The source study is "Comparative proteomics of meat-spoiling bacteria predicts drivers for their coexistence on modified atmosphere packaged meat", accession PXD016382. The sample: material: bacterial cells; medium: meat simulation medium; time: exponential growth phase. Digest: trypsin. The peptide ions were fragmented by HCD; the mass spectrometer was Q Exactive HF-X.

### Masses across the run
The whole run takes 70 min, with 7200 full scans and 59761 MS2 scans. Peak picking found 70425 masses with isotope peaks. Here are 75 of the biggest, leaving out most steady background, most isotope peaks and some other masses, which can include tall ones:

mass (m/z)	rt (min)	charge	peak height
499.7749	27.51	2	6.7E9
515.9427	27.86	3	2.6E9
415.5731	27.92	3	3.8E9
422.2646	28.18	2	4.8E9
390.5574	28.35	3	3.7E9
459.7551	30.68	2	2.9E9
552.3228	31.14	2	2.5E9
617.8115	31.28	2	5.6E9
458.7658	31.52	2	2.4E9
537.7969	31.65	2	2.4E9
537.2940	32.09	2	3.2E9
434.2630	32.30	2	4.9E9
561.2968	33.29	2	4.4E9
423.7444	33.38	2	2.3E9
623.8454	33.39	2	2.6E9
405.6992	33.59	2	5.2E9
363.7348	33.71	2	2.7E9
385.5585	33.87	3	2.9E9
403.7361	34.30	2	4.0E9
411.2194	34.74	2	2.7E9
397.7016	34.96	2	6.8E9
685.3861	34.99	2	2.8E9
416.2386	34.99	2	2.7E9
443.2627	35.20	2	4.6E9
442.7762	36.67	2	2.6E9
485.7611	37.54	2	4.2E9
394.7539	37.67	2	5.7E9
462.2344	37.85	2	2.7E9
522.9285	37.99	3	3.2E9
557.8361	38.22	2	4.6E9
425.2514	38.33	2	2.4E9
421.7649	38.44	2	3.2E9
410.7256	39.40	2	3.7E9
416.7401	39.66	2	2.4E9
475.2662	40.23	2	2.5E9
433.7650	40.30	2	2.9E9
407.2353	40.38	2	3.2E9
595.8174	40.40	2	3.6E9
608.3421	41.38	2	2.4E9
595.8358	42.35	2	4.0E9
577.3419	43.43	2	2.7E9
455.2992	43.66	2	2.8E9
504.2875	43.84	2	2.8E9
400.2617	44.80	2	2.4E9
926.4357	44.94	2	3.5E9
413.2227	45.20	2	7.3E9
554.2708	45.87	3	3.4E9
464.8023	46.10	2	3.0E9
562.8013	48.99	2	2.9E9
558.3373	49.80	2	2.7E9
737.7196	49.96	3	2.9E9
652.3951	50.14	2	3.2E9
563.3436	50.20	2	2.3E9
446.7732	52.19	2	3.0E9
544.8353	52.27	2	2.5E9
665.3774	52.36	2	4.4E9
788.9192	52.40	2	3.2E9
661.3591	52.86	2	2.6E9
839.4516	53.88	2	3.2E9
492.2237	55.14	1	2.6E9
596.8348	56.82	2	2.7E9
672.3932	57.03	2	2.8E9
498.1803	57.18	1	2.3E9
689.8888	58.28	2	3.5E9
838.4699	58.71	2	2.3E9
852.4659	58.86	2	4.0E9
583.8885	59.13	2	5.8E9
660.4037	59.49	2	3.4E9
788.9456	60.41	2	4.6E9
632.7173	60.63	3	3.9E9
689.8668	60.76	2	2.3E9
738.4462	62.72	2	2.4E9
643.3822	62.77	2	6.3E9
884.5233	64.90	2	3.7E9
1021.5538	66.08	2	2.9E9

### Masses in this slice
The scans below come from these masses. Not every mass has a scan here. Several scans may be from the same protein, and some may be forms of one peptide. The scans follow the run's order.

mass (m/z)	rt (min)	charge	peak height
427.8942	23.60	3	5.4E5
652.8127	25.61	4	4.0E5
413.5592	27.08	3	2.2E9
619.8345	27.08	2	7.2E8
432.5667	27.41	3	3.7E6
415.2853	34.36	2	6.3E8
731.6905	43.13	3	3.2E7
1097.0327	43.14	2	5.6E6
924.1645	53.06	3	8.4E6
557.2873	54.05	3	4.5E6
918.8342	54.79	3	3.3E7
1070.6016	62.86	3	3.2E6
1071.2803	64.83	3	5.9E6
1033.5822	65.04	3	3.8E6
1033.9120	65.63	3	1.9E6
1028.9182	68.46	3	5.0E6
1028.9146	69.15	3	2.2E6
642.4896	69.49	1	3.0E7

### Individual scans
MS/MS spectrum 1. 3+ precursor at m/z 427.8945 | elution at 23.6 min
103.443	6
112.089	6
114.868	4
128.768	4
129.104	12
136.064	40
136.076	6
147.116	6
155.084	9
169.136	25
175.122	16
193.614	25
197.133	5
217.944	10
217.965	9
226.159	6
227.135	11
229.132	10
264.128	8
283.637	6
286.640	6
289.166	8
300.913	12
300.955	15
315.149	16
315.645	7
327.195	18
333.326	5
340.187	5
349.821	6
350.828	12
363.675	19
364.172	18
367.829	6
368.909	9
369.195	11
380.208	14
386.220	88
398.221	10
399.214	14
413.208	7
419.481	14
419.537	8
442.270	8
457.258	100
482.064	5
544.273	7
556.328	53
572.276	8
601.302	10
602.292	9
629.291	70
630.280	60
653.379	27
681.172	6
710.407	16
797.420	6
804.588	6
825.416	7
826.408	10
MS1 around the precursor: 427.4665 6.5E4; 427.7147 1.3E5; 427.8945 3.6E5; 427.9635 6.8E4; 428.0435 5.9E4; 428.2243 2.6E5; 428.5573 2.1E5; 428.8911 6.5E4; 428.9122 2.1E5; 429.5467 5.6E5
Rank 1: unidentified

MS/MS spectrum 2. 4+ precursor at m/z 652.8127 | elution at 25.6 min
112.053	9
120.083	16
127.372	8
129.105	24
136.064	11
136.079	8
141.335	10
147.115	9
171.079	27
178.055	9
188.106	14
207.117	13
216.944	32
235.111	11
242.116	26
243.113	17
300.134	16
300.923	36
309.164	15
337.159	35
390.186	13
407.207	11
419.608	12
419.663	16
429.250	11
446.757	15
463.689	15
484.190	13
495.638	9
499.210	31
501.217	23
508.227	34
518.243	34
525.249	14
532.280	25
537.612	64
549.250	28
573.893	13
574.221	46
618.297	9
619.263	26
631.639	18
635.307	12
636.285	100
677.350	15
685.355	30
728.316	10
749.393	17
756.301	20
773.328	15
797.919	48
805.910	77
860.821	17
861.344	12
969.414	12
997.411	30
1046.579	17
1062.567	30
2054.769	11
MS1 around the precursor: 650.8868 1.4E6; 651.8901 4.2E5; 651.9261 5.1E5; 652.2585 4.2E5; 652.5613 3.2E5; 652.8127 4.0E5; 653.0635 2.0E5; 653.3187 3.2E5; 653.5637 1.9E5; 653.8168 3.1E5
Rank 1: unknown

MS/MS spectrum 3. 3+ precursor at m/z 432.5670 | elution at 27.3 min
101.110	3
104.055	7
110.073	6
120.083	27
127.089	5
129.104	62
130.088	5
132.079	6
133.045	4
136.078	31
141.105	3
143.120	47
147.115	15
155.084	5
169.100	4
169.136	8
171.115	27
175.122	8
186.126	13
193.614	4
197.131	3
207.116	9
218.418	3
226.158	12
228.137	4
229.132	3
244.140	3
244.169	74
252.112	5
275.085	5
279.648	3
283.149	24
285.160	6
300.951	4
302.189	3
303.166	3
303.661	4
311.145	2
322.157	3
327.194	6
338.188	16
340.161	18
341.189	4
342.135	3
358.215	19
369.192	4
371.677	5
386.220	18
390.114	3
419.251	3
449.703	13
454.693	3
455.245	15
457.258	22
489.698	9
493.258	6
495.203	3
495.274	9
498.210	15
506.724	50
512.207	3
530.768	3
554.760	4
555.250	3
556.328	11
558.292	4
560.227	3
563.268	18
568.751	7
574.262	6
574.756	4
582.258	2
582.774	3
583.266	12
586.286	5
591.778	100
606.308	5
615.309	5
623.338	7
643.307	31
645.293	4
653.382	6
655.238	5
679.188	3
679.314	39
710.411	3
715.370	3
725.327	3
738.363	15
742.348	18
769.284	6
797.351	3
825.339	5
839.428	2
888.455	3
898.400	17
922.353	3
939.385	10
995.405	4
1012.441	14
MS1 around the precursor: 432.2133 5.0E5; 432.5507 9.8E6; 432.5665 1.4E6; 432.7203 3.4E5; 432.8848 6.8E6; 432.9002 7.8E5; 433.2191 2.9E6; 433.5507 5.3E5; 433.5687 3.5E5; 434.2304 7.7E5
Rank 1: no peptide assigned

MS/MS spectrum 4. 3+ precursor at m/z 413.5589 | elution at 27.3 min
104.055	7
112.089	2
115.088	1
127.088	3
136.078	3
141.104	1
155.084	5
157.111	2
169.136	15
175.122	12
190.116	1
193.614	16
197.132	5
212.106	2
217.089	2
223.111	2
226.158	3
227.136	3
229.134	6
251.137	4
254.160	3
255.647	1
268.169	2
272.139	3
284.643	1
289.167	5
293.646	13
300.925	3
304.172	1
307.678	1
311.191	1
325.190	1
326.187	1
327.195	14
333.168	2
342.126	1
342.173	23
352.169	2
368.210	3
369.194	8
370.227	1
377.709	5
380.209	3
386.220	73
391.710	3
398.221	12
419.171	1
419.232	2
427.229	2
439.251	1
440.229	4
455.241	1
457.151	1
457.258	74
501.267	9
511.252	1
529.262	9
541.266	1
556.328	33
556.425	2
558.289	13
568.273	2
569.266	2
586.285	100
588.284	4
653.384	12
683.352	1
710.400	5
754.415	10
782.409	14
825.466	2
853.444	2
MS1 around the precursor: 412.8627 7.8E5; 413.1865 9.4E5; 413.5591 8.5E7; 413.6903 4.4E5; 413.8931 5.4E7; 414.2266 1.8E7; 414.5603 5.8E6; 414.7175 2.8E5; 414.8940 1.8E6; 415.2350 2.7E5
Rank 1: RPGSMGPVAPNR
Chance of being right: 0.99
Not ruled out: n/a
Source protein: Large ribosomal subunit protein uL3 (rplC, A0A1D2JVA2)
Peak assignments: 104.055 imm M, 112.089 imm R-NH3, 127.088 internal PG-CO, 155.084 internal PG, 157.111 y1-H2O, 169.136 internal PV-CO, 175.122 y1, 193.614 y3(2+), 197.132 internal PV, 212.106 internal PN, 229.134 y4(2+), 268.169 internal PVA, 272.139 y2-NH3, 284.643 b6-H2O(2+), 289.167 y2, 293.646 b6(2+), 311.191 b3, 325.190 internal GPVA, 327.195 y6(2+), 333.168 b7-H2O(2+), 342.173 b7(2+), 368.210 y3-H2O, 369.194 y3-NH3, 370.227 a4, 380.209 b4-H2O, 386.220 y3, 391.710 b8(2+), 398.221 b4, 427.229 b9(2+), 439.251 y4-H2O, 440.229 y4-NH3, 457.258 y4, 501.267 a5, 511.252 b5-H2O, 529.262 b5, 556.328 y5, 558.289 a6, 568.273 b6-H2O, 586.285 b6, 653.384 y6, 710.400 y7, 754.415 a8, 782.409 b8, 853.444 b9

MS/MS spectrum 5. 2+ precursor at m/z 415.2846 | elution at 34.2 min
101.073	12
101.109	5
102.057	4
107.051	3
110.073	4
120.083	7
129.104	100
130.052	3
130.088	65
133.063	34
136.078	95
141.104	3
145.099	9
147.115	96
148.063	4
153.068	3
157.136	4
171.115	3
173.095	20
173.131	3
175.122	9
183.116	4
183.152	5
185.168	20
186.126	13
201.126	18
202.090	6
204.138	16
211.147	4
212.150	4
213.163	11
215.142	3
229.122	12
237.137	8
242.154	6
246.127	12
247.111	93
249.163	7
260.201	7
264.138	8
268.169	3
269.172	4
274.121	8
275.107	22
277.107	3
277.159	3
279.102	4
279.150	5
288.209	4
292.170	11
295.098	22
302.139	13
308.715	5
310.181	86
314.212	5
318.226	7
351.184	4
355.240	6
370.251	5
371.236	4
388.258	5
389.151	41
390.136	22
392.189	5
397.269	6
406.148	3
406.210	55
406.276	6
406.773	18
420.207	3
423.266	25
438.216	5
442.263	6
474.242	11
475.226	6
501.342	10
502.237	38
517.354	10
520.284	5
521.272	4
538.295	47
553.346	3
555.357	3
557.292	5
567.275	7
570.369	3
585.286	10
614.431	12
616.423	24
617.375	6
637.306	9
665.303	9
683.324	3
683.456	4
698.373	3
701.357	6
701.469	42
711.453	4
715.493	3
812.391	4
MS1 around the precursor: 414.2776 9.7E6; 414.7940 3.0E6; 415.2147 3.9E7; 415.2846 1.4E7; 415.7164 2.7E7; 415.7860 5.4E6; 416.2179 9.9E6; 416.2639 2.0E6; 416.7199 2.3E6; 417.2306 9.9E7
Rank 1: KSLIQIK
Chance of being right: 0.99
Not ruled out: n/a
Source protein: Large ribosomal subunit protein uL3 (rplC, A0A1D2JVA2)
Peak assignments: 101.073 imm Q, 101.109 a1, 129.104 y1-H2O, 130.088 y1-NH3, 147.115 y1, 260.201 y2, 370.251 y3-H2O, 371.236 y3-NH3, 388.258 y3, 406.276 precursor-H2O(2+), 406.773 precursor-NH3(2+), 501.342 y4, 553.346 b5-NH3, 570.369 b5, 614.431 y5, 683.456 b6, 701.469 y6

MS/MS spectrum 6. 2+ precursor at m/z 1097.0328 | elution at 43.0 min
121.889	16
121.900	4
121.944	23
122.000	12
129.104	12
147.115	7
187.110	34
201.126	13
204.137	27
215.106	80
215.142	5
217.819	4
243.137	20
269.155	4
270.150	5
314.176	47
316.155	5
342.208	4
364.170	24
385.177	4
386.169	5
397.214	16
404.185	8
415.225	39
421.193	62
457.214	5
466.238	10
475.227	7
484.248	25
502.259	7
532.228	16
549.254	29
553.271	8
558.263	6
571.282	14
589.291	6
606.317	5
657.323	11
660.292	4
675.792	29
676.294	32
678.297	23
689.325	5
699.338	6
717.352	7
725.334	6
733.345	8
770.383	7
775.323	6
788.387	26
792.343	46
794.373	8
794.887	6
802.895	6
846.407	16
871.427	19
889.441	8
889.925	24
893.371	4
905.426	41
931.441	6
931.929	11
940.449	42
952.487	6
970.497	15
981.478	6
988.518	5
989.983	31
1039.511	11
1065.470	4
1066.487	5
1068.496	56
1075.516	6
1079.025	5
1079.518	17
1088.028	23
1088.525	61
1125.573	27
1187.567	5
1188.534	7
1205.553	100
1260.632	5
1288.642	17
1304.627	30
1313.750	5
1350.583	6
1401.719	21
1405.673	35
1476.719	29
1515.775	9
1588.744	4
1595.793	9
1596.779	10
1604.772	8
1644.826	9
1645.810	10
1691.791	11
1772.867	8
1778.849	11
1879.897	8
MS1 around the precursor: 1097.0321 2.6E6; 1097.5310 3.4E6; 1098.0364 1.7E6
Rank 1: DVVTSSQATVHYLNEQGC(+57.02)GK
Chance of being right: 0.99
Not ruled out: n/a
Source protein: TIGR01457 family HAD-type hydrolase (CNY62_08355, A0A1D2K067)
Peak assignments: 129.104 y1-H2O, 147.115 y1, 187.110 a2, 201.126 internal VT, 204.137 y2, 215.106 b2, 314.176 b3, 364.170 y3, 397.214 b4-H2O, 404.185 internal TSSQ, 415.225 b4, 421.193 y4, 484.248 b5-H2O, 502.259 b5, 532.228 y5-NH3, 549.254 y5, 571.282 b6-H2O, 589.291 b6, 660.292 y6-H2O, 678.297 y6, 699.338 b7-H2O, 717.352 b7, 770.383 b8-H2O, 775.323 y7-NH3, 788.387 b8, 792.343 y7, 794.373 y14-NH3(2+), 802.895 y14(2+), 846.407 y15(2+), 871.427 b9-H2O, 889.441 b9, 889.925 y16(2+), 905.426 y8, 931.441 y17-H2O(2+), 931.929 y17-NH3(2+), 940.449 y17(2+), 970.497 b10-H2O, 981.478 y18-NH3(2+), 988.518 b10, 989.983 y18(2+), 1039.511 y19(2+), 1068.496 y9, 1088.028 precursor-H2O(2+), 1088.525 precursor-NH3(2+), 1125.573 b11, 1188.534 y10-NH3, 1205.553 y10, 1288.642 b12, 1304.627 y11, 1401.719 b13, 1405.673 y12, 1476.719 y13, 1515.775 b14, 1604.772 y14, 1644.826 b15, 1691.791 y15, 1772.867 b16, 1778.849 y16, 1879.897 y17

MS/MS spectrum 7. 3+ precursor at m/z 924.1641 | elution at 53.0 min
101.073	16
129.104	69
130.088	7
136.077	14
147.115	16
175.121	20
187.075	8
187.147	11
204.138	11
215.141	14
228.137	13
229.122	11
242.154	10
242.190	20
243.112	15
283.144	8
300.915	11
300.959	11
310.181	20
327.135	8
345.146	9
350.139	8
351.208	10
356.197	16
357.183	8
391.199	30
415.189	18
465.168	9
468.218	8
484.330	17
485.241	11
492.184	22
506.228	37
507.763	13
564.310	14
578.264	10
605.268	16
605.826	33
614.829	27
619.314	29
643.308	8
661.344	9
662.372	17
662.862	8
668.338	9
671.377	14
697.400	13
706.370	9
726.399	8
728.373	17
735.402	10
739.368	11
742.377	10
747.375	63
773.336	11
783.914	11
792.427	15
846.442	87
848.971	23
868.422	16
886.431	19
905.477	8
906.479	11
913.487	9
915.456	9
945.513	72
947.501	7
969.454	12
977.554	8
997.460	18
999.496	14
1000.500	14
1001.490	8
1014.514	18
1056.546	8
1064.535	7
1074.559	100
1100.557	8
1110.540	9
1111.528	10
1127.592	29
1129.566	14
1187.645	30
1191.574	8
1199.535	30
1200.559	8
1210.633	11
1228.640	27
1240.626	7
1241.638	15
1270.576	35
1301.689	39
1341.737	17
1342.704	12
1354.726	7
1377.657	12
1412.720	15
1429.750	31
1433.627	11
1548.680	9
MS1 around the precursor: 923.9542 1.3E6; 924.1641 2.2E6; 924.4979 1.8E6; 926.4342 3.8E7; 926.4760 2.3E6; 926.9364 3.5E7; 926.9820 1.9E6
Rank 1: KLPGQM(+15.99)GGTQITIQNLEVVQIDSER
Chance of being right: 0.99
Not ruled out: n/a
Source protein: Large ribosomal subunit protein uL3 (rplC, A0A1D2JVA2)
Peak assignments: 101.073 imm Q, 175.121 y1, 187.147 internal IT-CO, 215.141 internal IT, 228.137 internal NL, 229.122 internal EV, 242.154 internal QI, 242.190 b2, 243.112 internal QN, 283.144 internal PGQ, 356.197 internal IQN, 357.183 internal NLE, 391.199 y3, 485.241 internal QNLE, 506.228 y4, 507.763 b10(2+), 564.310 b11(2+), 605.826 b12-H2O(2+), 614.829 b12(2+), 619.314 y5, 662.372 b13-H2O(2+), 662.862 b13-NH3(2+), 706.370 y12-H2O(2+), 726.399 b14-H2O(2+), 735.402 b14(2+), 747.375 y6, 783.914 b15-NH3(2+), 792.427 b15(2+), 846.442 y7, 848.971 b16(2+), 913.487 b17(2+), 945.513 y8, 1014.514 b10, 1056.546 y9-H2O, 1074.559 y9, 1127.592 b11, 1187.645 y10, 1210.633 b12-H2O, 1228.640 b12, 1301.689 y11, 1341.737 b13, 1412.720 y12-NH3, 1429.750 y12
Further peaks fit a co-eluting peptide: ADIDYAWEEADTTYGK/2 at m/z 924.42, with 147.115 y1, 187.075 b2, 204.138 y2, 415.189 b4, 1199.535 y10, 1270.576 y11, 1548.680 y13

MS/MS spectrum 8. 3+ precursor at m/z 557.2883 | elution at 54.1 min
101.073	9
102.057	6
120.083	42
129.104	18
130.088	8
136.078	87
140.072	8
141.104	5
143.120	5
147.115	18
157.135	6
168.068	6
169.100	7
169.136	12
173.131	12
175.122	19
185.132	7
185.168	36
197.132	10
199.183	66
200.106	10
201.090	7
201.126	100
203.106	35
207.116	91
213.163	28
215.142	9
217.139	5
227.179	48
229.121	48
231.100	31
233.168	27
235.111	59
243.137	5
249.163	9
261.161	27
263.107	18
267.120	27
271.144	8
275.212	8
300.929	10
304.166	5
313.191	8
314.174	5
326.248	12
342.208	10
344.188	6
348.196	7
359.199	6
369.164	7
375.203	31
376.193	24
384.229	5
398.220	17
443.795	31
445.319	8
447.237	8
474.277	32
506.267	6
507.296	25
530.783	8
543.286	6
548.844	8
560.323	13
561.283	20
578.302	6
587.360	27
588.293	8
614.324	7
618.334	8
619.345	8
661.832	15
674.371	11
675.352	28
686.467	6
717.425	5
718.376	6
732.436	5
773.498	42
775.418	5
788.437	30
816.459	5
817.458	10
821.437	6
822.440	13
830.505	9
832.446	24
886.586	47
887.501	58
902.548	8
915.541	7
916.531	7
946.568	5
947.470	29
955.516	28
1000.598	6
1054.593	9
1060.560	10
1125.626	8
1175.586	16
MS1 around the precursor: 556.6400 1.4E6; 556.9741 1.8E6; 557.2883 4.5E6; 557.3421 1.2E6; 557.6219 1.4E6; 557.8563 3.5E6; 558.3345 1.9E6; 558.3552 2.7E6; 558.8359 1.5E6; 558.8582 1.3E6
Rank 1: AYLFDLDGTIYHGGK
Chance of being right: 0.99
Not ruled out: n/a
Source protein: TIGR01457 family HAD-type hydrolase (CNY62_08355, A0A1D2K067)
Peak assignments: 120.083 imm F, 129.104 y1-H2O, 130.088 y1-NH3, 136.078 imm Y, 147.115 y1, 207.116 a2, 235.111 b2, 261.161 y3, 348.196 b3, 376.193 internal LFD, 398.220 y4, 530.783 y10(2+), 561.283 y5, 588.293 y11(2+), 661.832 y12(2+), 674.371 y6, 718.376 y13(2+), 775.418 y7, 832.446 y8, 947.470 y9, 1060.560 y10, 1175.586 y11

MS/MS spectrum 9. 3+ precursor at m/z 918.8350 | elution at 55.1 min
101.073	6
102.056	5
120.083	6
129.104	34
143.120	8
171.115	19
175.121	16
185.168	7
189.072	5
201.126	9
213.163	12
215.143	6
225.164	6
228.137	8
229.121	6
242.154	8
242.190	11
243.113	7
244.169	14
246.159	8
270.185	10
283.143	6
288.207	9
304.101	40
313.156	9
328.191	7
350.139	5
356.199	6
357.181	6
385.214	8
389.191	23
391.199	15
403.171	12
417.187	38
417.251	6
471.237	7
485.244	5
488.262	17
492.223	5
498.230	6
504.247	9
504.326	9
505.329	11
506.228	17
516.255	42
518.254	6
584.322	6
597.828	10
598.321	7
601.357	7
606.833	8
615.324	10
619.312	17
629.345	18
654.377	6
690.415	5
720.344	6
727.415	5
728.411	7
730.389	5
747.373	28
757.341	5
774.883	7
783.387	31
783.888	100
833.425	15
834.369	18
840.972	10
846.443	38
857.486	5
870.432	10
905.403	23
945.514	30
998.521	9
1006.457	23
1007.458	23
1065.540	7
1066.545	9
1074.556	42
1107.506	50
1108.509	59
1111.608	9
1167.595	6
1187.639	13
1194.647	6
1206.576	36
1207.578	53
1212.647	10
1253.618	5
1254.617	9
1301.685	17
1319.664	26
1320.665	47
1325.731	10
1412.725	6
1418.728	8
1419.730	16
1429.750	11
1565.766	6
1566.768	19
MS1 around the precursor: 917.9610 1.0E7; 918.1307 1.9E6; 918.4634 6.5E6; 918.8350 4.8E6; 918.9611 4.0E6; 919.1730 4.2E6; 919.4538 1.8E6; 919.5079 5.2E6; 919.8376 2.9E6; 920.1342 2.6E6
Relative to scan 7, this peptide measures about 15.99 Da lighter. Recurring here: that scan's y5, y6, y7, y8, y9, y10, y11 and y12. Shifted by that mass, divided by the ion's charge: scan 7's b10 to 998.521, b11 to 1111.608, b12 to 1212.647, b12(2+) to 606.833, b13 to 1325.731.
Rank 1: KLPGQMGGTQITIQNLEVVQIDSER
Chance of being right: 0.99
Not ruled out: n/a
Source protein: Large ribosomal subunit protein uL3 (rplC, A0A1D2JVA2)
Peak assignments: 101.073 imm Q, 102.056 imm E, 175.121 y1, 225.164 b2-NH3, 242.190 b2, 283.143 internal PGQ, 328.191 b6(2+), 356.199 internal IQN, 357.181 internal NLE, 385.214 b8(2+), 391.199 y3, 485.244 internal QNLE, 506.228 y4, 597.828 b12-H2O(2+), 598.321 b12-NH3(2+), 606.833 b12(2+), 619.312 y5, 747.373 y6, 840.972 b16(2+), 846.443 y7, 945.514 y8, 998.521 b10, 1074.556 y9, 1111.608 b11, 1187.639 y10, 1194.647 b12-H2O, 1212.647 b12, 1301.685 y11, 1325.731 b13, 1412.725 y12-NH3, 1429.750 y12
Further peaks fit a co-eluting peptide: GMDIVIVTTANTDEEAR/2 at m/z 917.96, with 189.072 b2, 246.159 y2, 304.101 b3, 417.187 b4, 504.247 y4, 516.255 b5, 629.345 b6, 728.411 b7, 834.369 y7, 905.403 y8, 1006.457 y9, 1107.506 y10, 1206.576 y11, 1319.664 y12, 1418.728 y13

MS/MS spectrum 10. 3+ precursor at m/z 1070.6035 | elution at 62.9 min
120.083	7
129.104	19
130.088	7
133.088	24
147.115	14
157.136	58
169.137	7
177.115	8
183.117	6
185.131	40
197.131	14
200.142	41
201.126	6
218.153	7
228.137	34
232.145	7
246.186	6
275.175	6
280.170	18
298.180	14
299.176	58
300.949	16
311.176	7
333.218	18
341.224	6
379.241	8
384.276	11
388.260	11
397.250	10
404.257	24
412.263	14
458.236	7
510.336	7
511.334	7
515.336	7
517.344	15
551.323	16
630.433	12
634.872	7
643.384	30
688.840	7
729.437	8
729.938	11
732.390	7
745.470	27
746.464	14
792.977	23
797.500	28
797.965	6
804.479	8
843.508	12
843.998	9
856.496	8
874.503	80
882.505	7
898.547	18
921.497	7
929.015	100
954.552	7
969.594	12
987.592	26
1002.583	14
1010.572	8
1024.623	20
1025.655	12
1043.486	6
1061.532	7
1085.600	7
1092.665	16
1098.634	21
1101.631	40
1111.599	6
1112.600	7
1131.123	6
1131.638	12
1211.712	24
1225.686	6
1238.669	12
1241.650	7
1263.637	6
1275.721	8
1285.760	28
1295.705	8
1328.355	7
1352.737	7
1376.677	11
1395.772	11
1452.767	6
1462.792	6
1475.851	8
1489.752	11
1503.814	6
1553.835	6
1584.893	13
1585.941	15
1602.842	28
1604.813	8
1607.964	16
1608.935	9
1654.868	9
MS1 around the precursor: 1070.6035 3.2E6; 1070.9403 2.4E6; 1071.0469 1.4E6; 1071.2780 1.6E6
Rank 1: KVGM(+15.99)TQIFTAN(-17.03)GELIPVTVIEATPNVVLQK
Chance of being right: 0.35
Not ruled out: n/a
Source protein: Large ribosomal subunit protein uL3 (rplC, A0A1D2JVA2), if the peptide is right
Peak assignments: 120.083 imm F, 129.104 y1-H2O, 130.088 y1-NH3, 147.115 y1, 275.175 y2, 388.260 y3, 688.840 b13(2+), 797.500 y7, 804.479 y15(2+), 898.547 y8, 921.497 b8, 969.594 y9, 1098.634 y10, 1112.600 b21-NH3(2+), 1211.712 y11, 1376.677 b13, 1489.752 b14, 1602.842 b15, 1607.964 y15

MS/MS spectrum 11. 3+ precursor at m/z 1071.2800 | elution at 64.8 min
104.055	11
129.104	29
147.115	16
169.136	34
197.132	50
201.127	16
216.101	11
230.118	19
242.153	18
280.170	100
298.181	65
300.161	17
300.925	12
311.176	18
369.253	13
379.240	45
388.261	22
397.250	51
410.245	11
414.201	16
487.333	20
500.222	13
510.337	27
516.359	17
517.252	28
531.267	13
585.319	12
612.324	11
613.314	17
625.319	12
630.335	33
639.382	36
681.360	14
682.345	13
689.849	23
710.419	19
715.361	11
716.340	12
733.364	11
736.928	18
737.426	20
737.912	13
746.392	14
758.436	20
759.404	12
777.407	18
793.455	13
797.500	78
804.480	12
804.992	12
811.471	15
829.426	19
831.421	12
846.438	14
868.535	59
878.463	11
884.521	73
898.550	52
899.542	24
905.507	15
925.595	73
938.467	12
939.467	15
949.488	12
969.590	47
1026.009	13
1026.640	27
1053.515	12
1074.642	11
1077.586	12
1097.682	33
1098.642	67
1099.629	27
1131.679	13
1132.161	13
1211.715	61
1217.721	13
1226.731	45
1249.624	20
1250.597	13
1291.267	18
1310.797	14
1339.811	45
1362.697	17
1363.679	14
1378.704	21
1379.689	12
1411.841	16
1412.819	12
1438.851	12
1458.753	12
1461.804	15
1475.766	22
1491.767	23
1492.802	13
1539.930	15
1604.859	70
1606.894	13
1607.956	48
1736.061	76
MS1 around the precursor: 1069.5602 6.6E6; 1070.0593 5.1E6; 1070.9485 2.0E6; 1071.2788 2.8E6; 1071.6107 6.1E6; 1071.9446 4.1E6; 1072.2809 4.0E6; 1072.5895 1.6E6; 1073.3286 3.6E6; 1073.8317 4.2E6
Rank 1: VGMTQIFTANGELIPVTVIEATPNVVLQKK as its M+1 isotope
Chance of being right: 0.90
Not ruled out: VGMTQIFTAN(+0.98)GELIPVTVIEATPNVVLQKK, probability 0.05
Source protein: Large ribosomal subunit protein uL3 (rplC, A0A1D2JVA2)
Peak assignments, taking the likeliest candidate: 104.055 imm M, 129.104 a2, 147.115 y1, 280.170 internal PVT-H2O, 298.181 internal PVT, 300.161 internal GEL, 311.176 internal PNV, 397.250 internal PVTV, 410.245 internal PNVV, 414.201 internal NGEL, 500.222 b5-NH3, 510.337 internal PVTVI, 516.359 y4, 517.252 b5, 612.324 b6-H2O, 613.314 b6-NH3, 630.335 b6, 639.382 internal PVTVIE, 759.404 b7-H2O, 777.407 b7, 811.471 y15-NH3(2+), 868.535 y16(2+), 878.463 b8, 925.595 y8, 949.488 b9, 1026.640 y9, 1074.642 y20(2+), 1097.682 y10, 1131.679 y21(2+), 1217.721 y23(2+), 1226.731 y11, 1249.624 b12, 1291.267 y24(2+), 1339.811 y12, 1362.697 b13, 1411.841 y26(2+), 1438.851 y13, 1458.753 b14-NH3, 1475.766 b14, 1539.930 y14, 1736.061 y16

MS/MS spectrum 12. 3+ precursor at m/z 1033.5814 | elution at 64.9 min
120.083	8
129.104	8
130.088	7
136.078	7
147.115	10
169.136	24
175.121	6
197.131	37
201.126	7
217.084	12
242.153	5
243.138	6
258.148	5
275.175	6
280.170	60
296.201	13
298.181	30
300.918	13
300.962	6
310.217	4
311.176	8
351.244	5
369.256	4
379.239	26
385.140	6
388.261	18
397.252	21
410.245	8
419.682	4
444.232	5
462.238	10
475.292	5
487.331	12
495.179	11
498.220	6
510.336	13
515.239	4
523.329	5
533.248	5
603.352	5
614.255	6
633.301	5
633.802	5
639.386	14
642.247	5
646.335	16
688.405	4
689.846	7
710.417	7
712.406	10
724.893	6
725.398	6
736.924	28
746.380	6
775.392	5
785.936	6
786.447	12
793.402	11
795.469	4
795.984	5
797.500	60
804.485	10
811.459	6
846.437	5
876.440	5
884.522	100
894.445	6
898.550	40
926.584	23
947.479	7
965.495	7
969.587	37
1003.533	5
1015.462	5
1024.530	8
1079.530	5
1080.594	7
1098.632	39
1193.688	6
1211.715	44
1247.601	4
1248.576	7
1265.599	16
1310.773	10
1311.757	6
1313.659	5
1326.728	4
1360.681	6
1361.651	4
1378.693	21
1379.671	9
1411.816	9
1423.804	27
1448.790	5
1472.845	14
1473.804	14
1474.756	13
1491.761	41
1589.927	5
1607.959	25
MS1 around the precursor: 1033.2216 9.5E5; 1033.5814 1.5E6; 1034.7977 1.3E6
Rank 1: VGM(+15.99)TQIFTANGELIPVTVIEATPNVVLQK
Chance of being right: 0.99
Not ruled out: n/a
Source protein: Large ribosomal subunit protein uL3 (rplC, A0A1D2JVA2)
Peak assignments: 120.083 imm F, 129.104 a2, 130.088 y1-NH3, 147.115 y1, 169.136 internal PV-CO, 197.131 internal PV, 201.126 internal VT, 242.153 internal QI, 243.138 internal EL, 258.148 y2-NH3, 275.175 y2, 280.170 internal PVT-H2O, 298.181 internal PVT, 310.217 internal IPV, 311.176 internal PNV, 388.261 y3, 397.252 internal PVTV, 410.245 internal PNVV, 487.331 y4, 510.336 internal PVTVI, 515.239 b5-H2O, 523.329 internal PNVVL, 533.248 b5, 646.335 b6, 775.392 b7-H2O, 793.402 b7, 795.469 y15-H2O(2+), 797.500 y7, 804.485 y15(2+), 876.440 b8-H2O, 894.445 b8, 898.550 y8, 947.479 b9-H2O, 965.495 b9, 969.587 y9, 1079.530 b10, 1098.632 y10, 1211.715 y11, 1247.601 b12-H2O, 1248.576 b12-NH3, 1265.599 b12, 1310.773 y12, 1360.681 b13-H2O, 1361.651 b13-NH3, 1378.693 b13, 1474.756 b14-NH3, 1491.761 b14, 1607.959 y15

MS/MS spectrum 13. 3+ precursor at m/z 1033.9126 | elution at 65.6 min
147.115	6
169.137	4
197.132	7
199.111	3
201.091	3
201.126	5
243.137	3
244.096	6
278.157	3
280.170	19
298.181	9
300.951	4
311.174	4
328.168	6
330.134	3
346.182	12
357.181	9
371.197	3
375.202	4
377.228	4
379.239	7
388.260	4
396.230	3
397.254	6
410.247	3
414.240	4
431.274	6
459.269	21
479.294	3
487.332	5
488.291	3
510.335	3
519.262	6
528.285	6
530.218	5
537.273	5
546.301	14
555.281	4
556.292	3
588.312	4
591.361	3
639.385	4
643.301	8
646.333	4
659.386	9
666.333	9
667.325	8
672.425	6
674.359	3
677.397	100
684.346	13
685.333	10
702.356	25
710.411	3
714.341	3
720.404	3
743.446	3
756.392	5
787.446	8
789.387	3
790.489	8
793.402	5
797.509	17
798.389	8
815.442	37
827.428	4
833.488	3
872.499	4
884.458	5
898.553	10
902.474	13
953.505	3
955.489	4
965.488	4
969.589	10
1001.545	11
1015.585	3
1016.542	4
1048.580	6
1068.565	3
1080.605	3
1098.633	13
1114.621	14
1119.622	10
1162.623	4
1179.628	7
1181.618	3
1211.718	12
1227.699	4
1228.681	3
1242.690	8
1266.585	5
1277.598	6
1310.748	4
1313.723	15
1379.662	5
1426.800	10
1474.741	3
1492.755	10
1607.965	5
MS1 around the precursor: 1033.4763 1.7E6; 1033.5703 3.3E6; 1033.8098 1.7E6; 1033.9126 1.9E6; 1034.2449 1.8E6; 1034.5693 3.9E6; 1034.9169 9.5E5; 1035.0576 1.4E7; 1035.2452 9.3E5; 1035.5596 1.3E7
Relative to scan 12, the neutral mass is about 0.99 Da heavier. Shared peaks include that scan's y3, y4, y7, y8, y9, y10, y11 and y15. Shifted by that mass: that scan's b12 to 1266.585, b13 to 1379.662, b14 to 1492.755.
Rank 1: VGM(+15.99)TQIFTAN(+0.98)GELIPVTVIEATPNVVLQK
Chance of being right: 0.85
Not ruled out: n/a
Source protein: Large ribosomal subunit protein uL3 (rplC, A0A1D2JVA2)
Peak assignments: 147.115 y1, 388.260 y3, 487.332 y4, 646.333 b6, 793.402 b7, 797.509 y7, 898.553 y8, 965.488 b9, 969.589 y9, 1098.633 y10, 1211.718 y11, 1227.699 y23(2+), 1266.585 b12, 1379.662 b13, 1474.741 b14-H2O, 1492.755 b14, 1607.965 y15

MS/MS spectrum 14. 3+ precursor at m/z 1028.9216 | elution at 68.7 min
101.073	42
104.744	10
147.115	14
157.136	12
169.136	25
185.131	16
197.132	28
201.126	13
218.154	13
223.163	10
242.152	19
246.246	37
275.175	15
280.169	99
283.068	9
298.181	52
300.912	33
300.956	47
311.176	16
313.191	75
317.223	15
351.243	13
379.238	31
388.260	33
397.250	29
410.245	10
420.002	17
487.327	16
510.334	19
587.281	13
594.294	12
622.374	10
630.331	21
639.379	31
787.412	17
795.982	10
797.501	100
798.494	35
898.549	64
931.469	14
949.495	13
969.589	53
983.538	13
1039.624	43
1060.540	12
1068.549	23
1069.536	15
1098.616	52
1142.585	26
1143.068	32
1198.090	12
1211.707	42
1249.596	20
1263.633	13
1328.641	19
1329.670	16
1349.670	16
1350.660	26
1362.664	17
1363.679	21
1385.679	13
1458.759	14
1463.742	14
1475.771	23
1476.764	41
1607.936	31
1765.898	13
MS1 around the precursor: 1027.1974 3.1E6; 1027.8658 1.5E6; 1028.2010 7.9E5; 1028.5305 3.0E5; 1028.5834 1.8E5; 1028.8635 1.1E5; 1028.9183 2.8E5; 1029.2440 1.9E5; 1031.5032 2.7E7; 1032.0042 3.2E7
Rank 1: VGMTQIFTANGELIPVTVIEATPNVVLQK as its M+2 isotope
Chance of being right: 0.98
Not ruled out: n/a
Source protein: Large ribosomal subunit protein uL3 (rplC, A0A1D2JVA2)
Peak assignments: 101.073 imm Q, 147.115 y1, 275.175 y2, 280.169 internal PVT-H2O, 298.181 internal PVT, 311.176 internal PNV, 313.191 internal NVV, 388.260 y3, 397.250 internal PVTV, 410.245 internal PNVV, 487.327 y4, 510.334 internal PVTVI, 630.331 b6, 639.379 internal PVTVIE, 795.982 y15-NH3(2+), 797.501 y7, 898.549 y8, 931.469 b9-H2O, 949.495 b9, 969.589 y9, 1098.616 y10, 1211.707 y11, 1249.596 b12, 1362.664 b13, 1458.759 b14-NH3, 1475.771 b14, 1476.764 b14 M+1, 1607.936 y15

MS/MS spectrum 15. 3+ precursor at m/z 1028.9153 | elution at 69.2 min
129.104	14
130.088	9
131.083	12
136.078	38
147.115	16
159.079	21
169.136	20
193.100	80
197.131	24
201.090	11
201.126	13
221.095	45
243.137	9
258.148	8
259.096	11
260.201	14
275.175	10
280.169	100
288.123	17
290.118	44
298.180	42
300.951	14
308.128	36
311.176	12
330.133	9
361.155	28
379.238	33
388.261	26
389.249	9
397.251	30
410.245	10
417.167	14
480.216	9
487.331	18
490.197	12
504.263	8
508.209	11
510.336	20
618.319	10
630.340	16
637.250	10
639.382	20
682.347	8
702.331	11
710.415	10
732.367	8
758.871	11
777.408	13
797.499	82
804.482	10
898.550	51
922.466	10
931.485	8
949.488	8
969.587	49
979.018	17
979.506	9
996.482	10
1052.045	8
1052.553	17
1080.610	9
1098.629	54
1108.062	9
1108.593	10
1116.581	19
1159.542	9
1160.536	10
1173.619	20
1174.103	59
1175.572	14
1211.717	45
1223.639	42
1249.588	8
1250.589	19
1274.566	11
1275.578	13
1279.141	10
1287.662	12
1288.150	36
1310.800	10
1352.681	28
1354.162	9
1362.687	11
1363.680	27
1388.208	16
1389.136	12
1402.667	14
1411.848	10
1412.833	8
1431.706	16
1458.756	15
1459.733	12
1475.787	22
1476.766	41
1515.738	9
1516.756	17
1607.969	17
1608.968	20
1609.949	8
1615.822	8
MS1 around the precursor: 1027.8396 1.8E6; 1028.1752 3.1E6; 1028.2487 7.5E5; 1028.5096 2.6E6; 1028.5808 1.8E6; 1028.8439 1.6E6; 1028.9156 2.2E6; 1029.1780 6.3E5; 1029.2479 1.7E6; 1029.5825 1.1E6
Rank 1: VGMTQIFTAN(+0.98)GELIPVTVIEATPNVVLQK as its M+1 isotope
Chance of being right: 0.90
Not ruled out: n/a
Source protein: Large ribosomal subunit protein uL3 (rplC, A0A1D2JVA2)
Peak assignments: 129.104 a2, 130.088 y1-NH3, 147.115 y1, 258.148 y2-NH3, 275.175 y2, 280.169 internal PVT-H2O, 288.123 internal TAN(+0.98), 298.180 internal PVT, 311.176 internal PNV, 388.261 y3, 397.251 internal PVTV, 410.245 internal PNVV, 487.331 y4, 510.336 internal PVTVI, 630.340 b6, 639.382 internal PVTVIE, 777.408 b7, 797.499 y7, 804.482 y15(2+), 898.550 y8, 931.485 b9-H2O, 949.488 b9, 969.587 y9, 1098.629 y10, 1211.717 y11, 1250.589 b12, 1363.680 b13, 1411.848 y13, 1458.756 b14-H2O, 1459.733 b14-NH3, 1476.766 b14, 1607.969 y15, 1608.968 y15 M+1

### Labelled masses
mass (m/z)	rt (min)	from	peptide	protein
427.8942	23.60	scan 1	unlabelled	-
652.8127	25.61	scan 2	unlabelled	-
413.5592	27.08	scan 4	RPGSMGPVAPNR	rplC
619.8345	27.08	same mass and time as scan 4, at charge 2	RPGSMGPVAPNR	rplC
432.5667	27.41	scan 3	unlabelled	-
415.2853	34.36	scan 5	KSLIQIK	rplC
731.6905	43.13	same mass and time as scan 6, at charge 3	DVVTSSQATVHYLNEQGC(+57.02)GK	TIGR01457 family HAD-type hydrolase (A0A1D2K067)
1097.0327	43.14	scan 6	DVVTSSQATVHYLNEQGC(+57.02)GK	TIGR01457 family HAD-type hydrolase (A0A1D2K067)
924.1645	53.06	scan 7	KLPGQM(+15.99)GGTQITIQNLEVVQIDSER	rplC
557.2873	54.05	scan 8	AYLFDLDGTIYHGGK	TIGR01457 family HAD-type hydrolase (A0A1D2K067)
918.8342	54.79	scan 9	KLPGQMGGTQITIQNLEVVQIDSER	rplC
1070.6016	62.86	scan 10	KVGM(+15.99)TQIFTAN(-17.03)GELIPVTVIEATPNVVLQK (only a guess)	rplC, if the peptide is right
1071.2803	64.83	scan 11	VGMTQIFTANGELIPVTVIEATPNVVLQKK as its M+1 isotope	rplC
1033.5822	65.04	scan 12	VGM(+15.99)TQIFTANGELIPVTVIEATPNVVLQK	rplC
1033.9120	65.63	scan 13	VGM(+15.99)TQIFTAN(+0.98)GELIPVTVIEATPNVVLQK	rplC
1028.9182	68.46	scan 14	VGMTQIFTANGELIPVTVIEATPNVVLQK as its M+2 isotope	rplC
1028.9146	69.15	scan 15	VGMTQIFTAN(+0.98)GELIPVTVIEATPNVVLQK as its M+1 isotope	rplC
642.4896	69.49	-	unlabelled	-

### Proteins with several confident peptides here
- Scans 4, 5, 7, 9, 11, 12, 13, 14 and 15: 5 peptides of Large ribosomal subunit protein uL3 (rplC, A0A1D2JVA2). These scans cover residues 10-39, 142-153, 159-183 and 197-203 of its 208 residues. Scan 10 may belong here too.
- Scans 6 and 8: 2 peptides of TIGR01457 family HAD-type hydrolase (CNY62_08355, A0A1D2K067). These scans cover residues 6-20 and 68-87 of its 254 residues.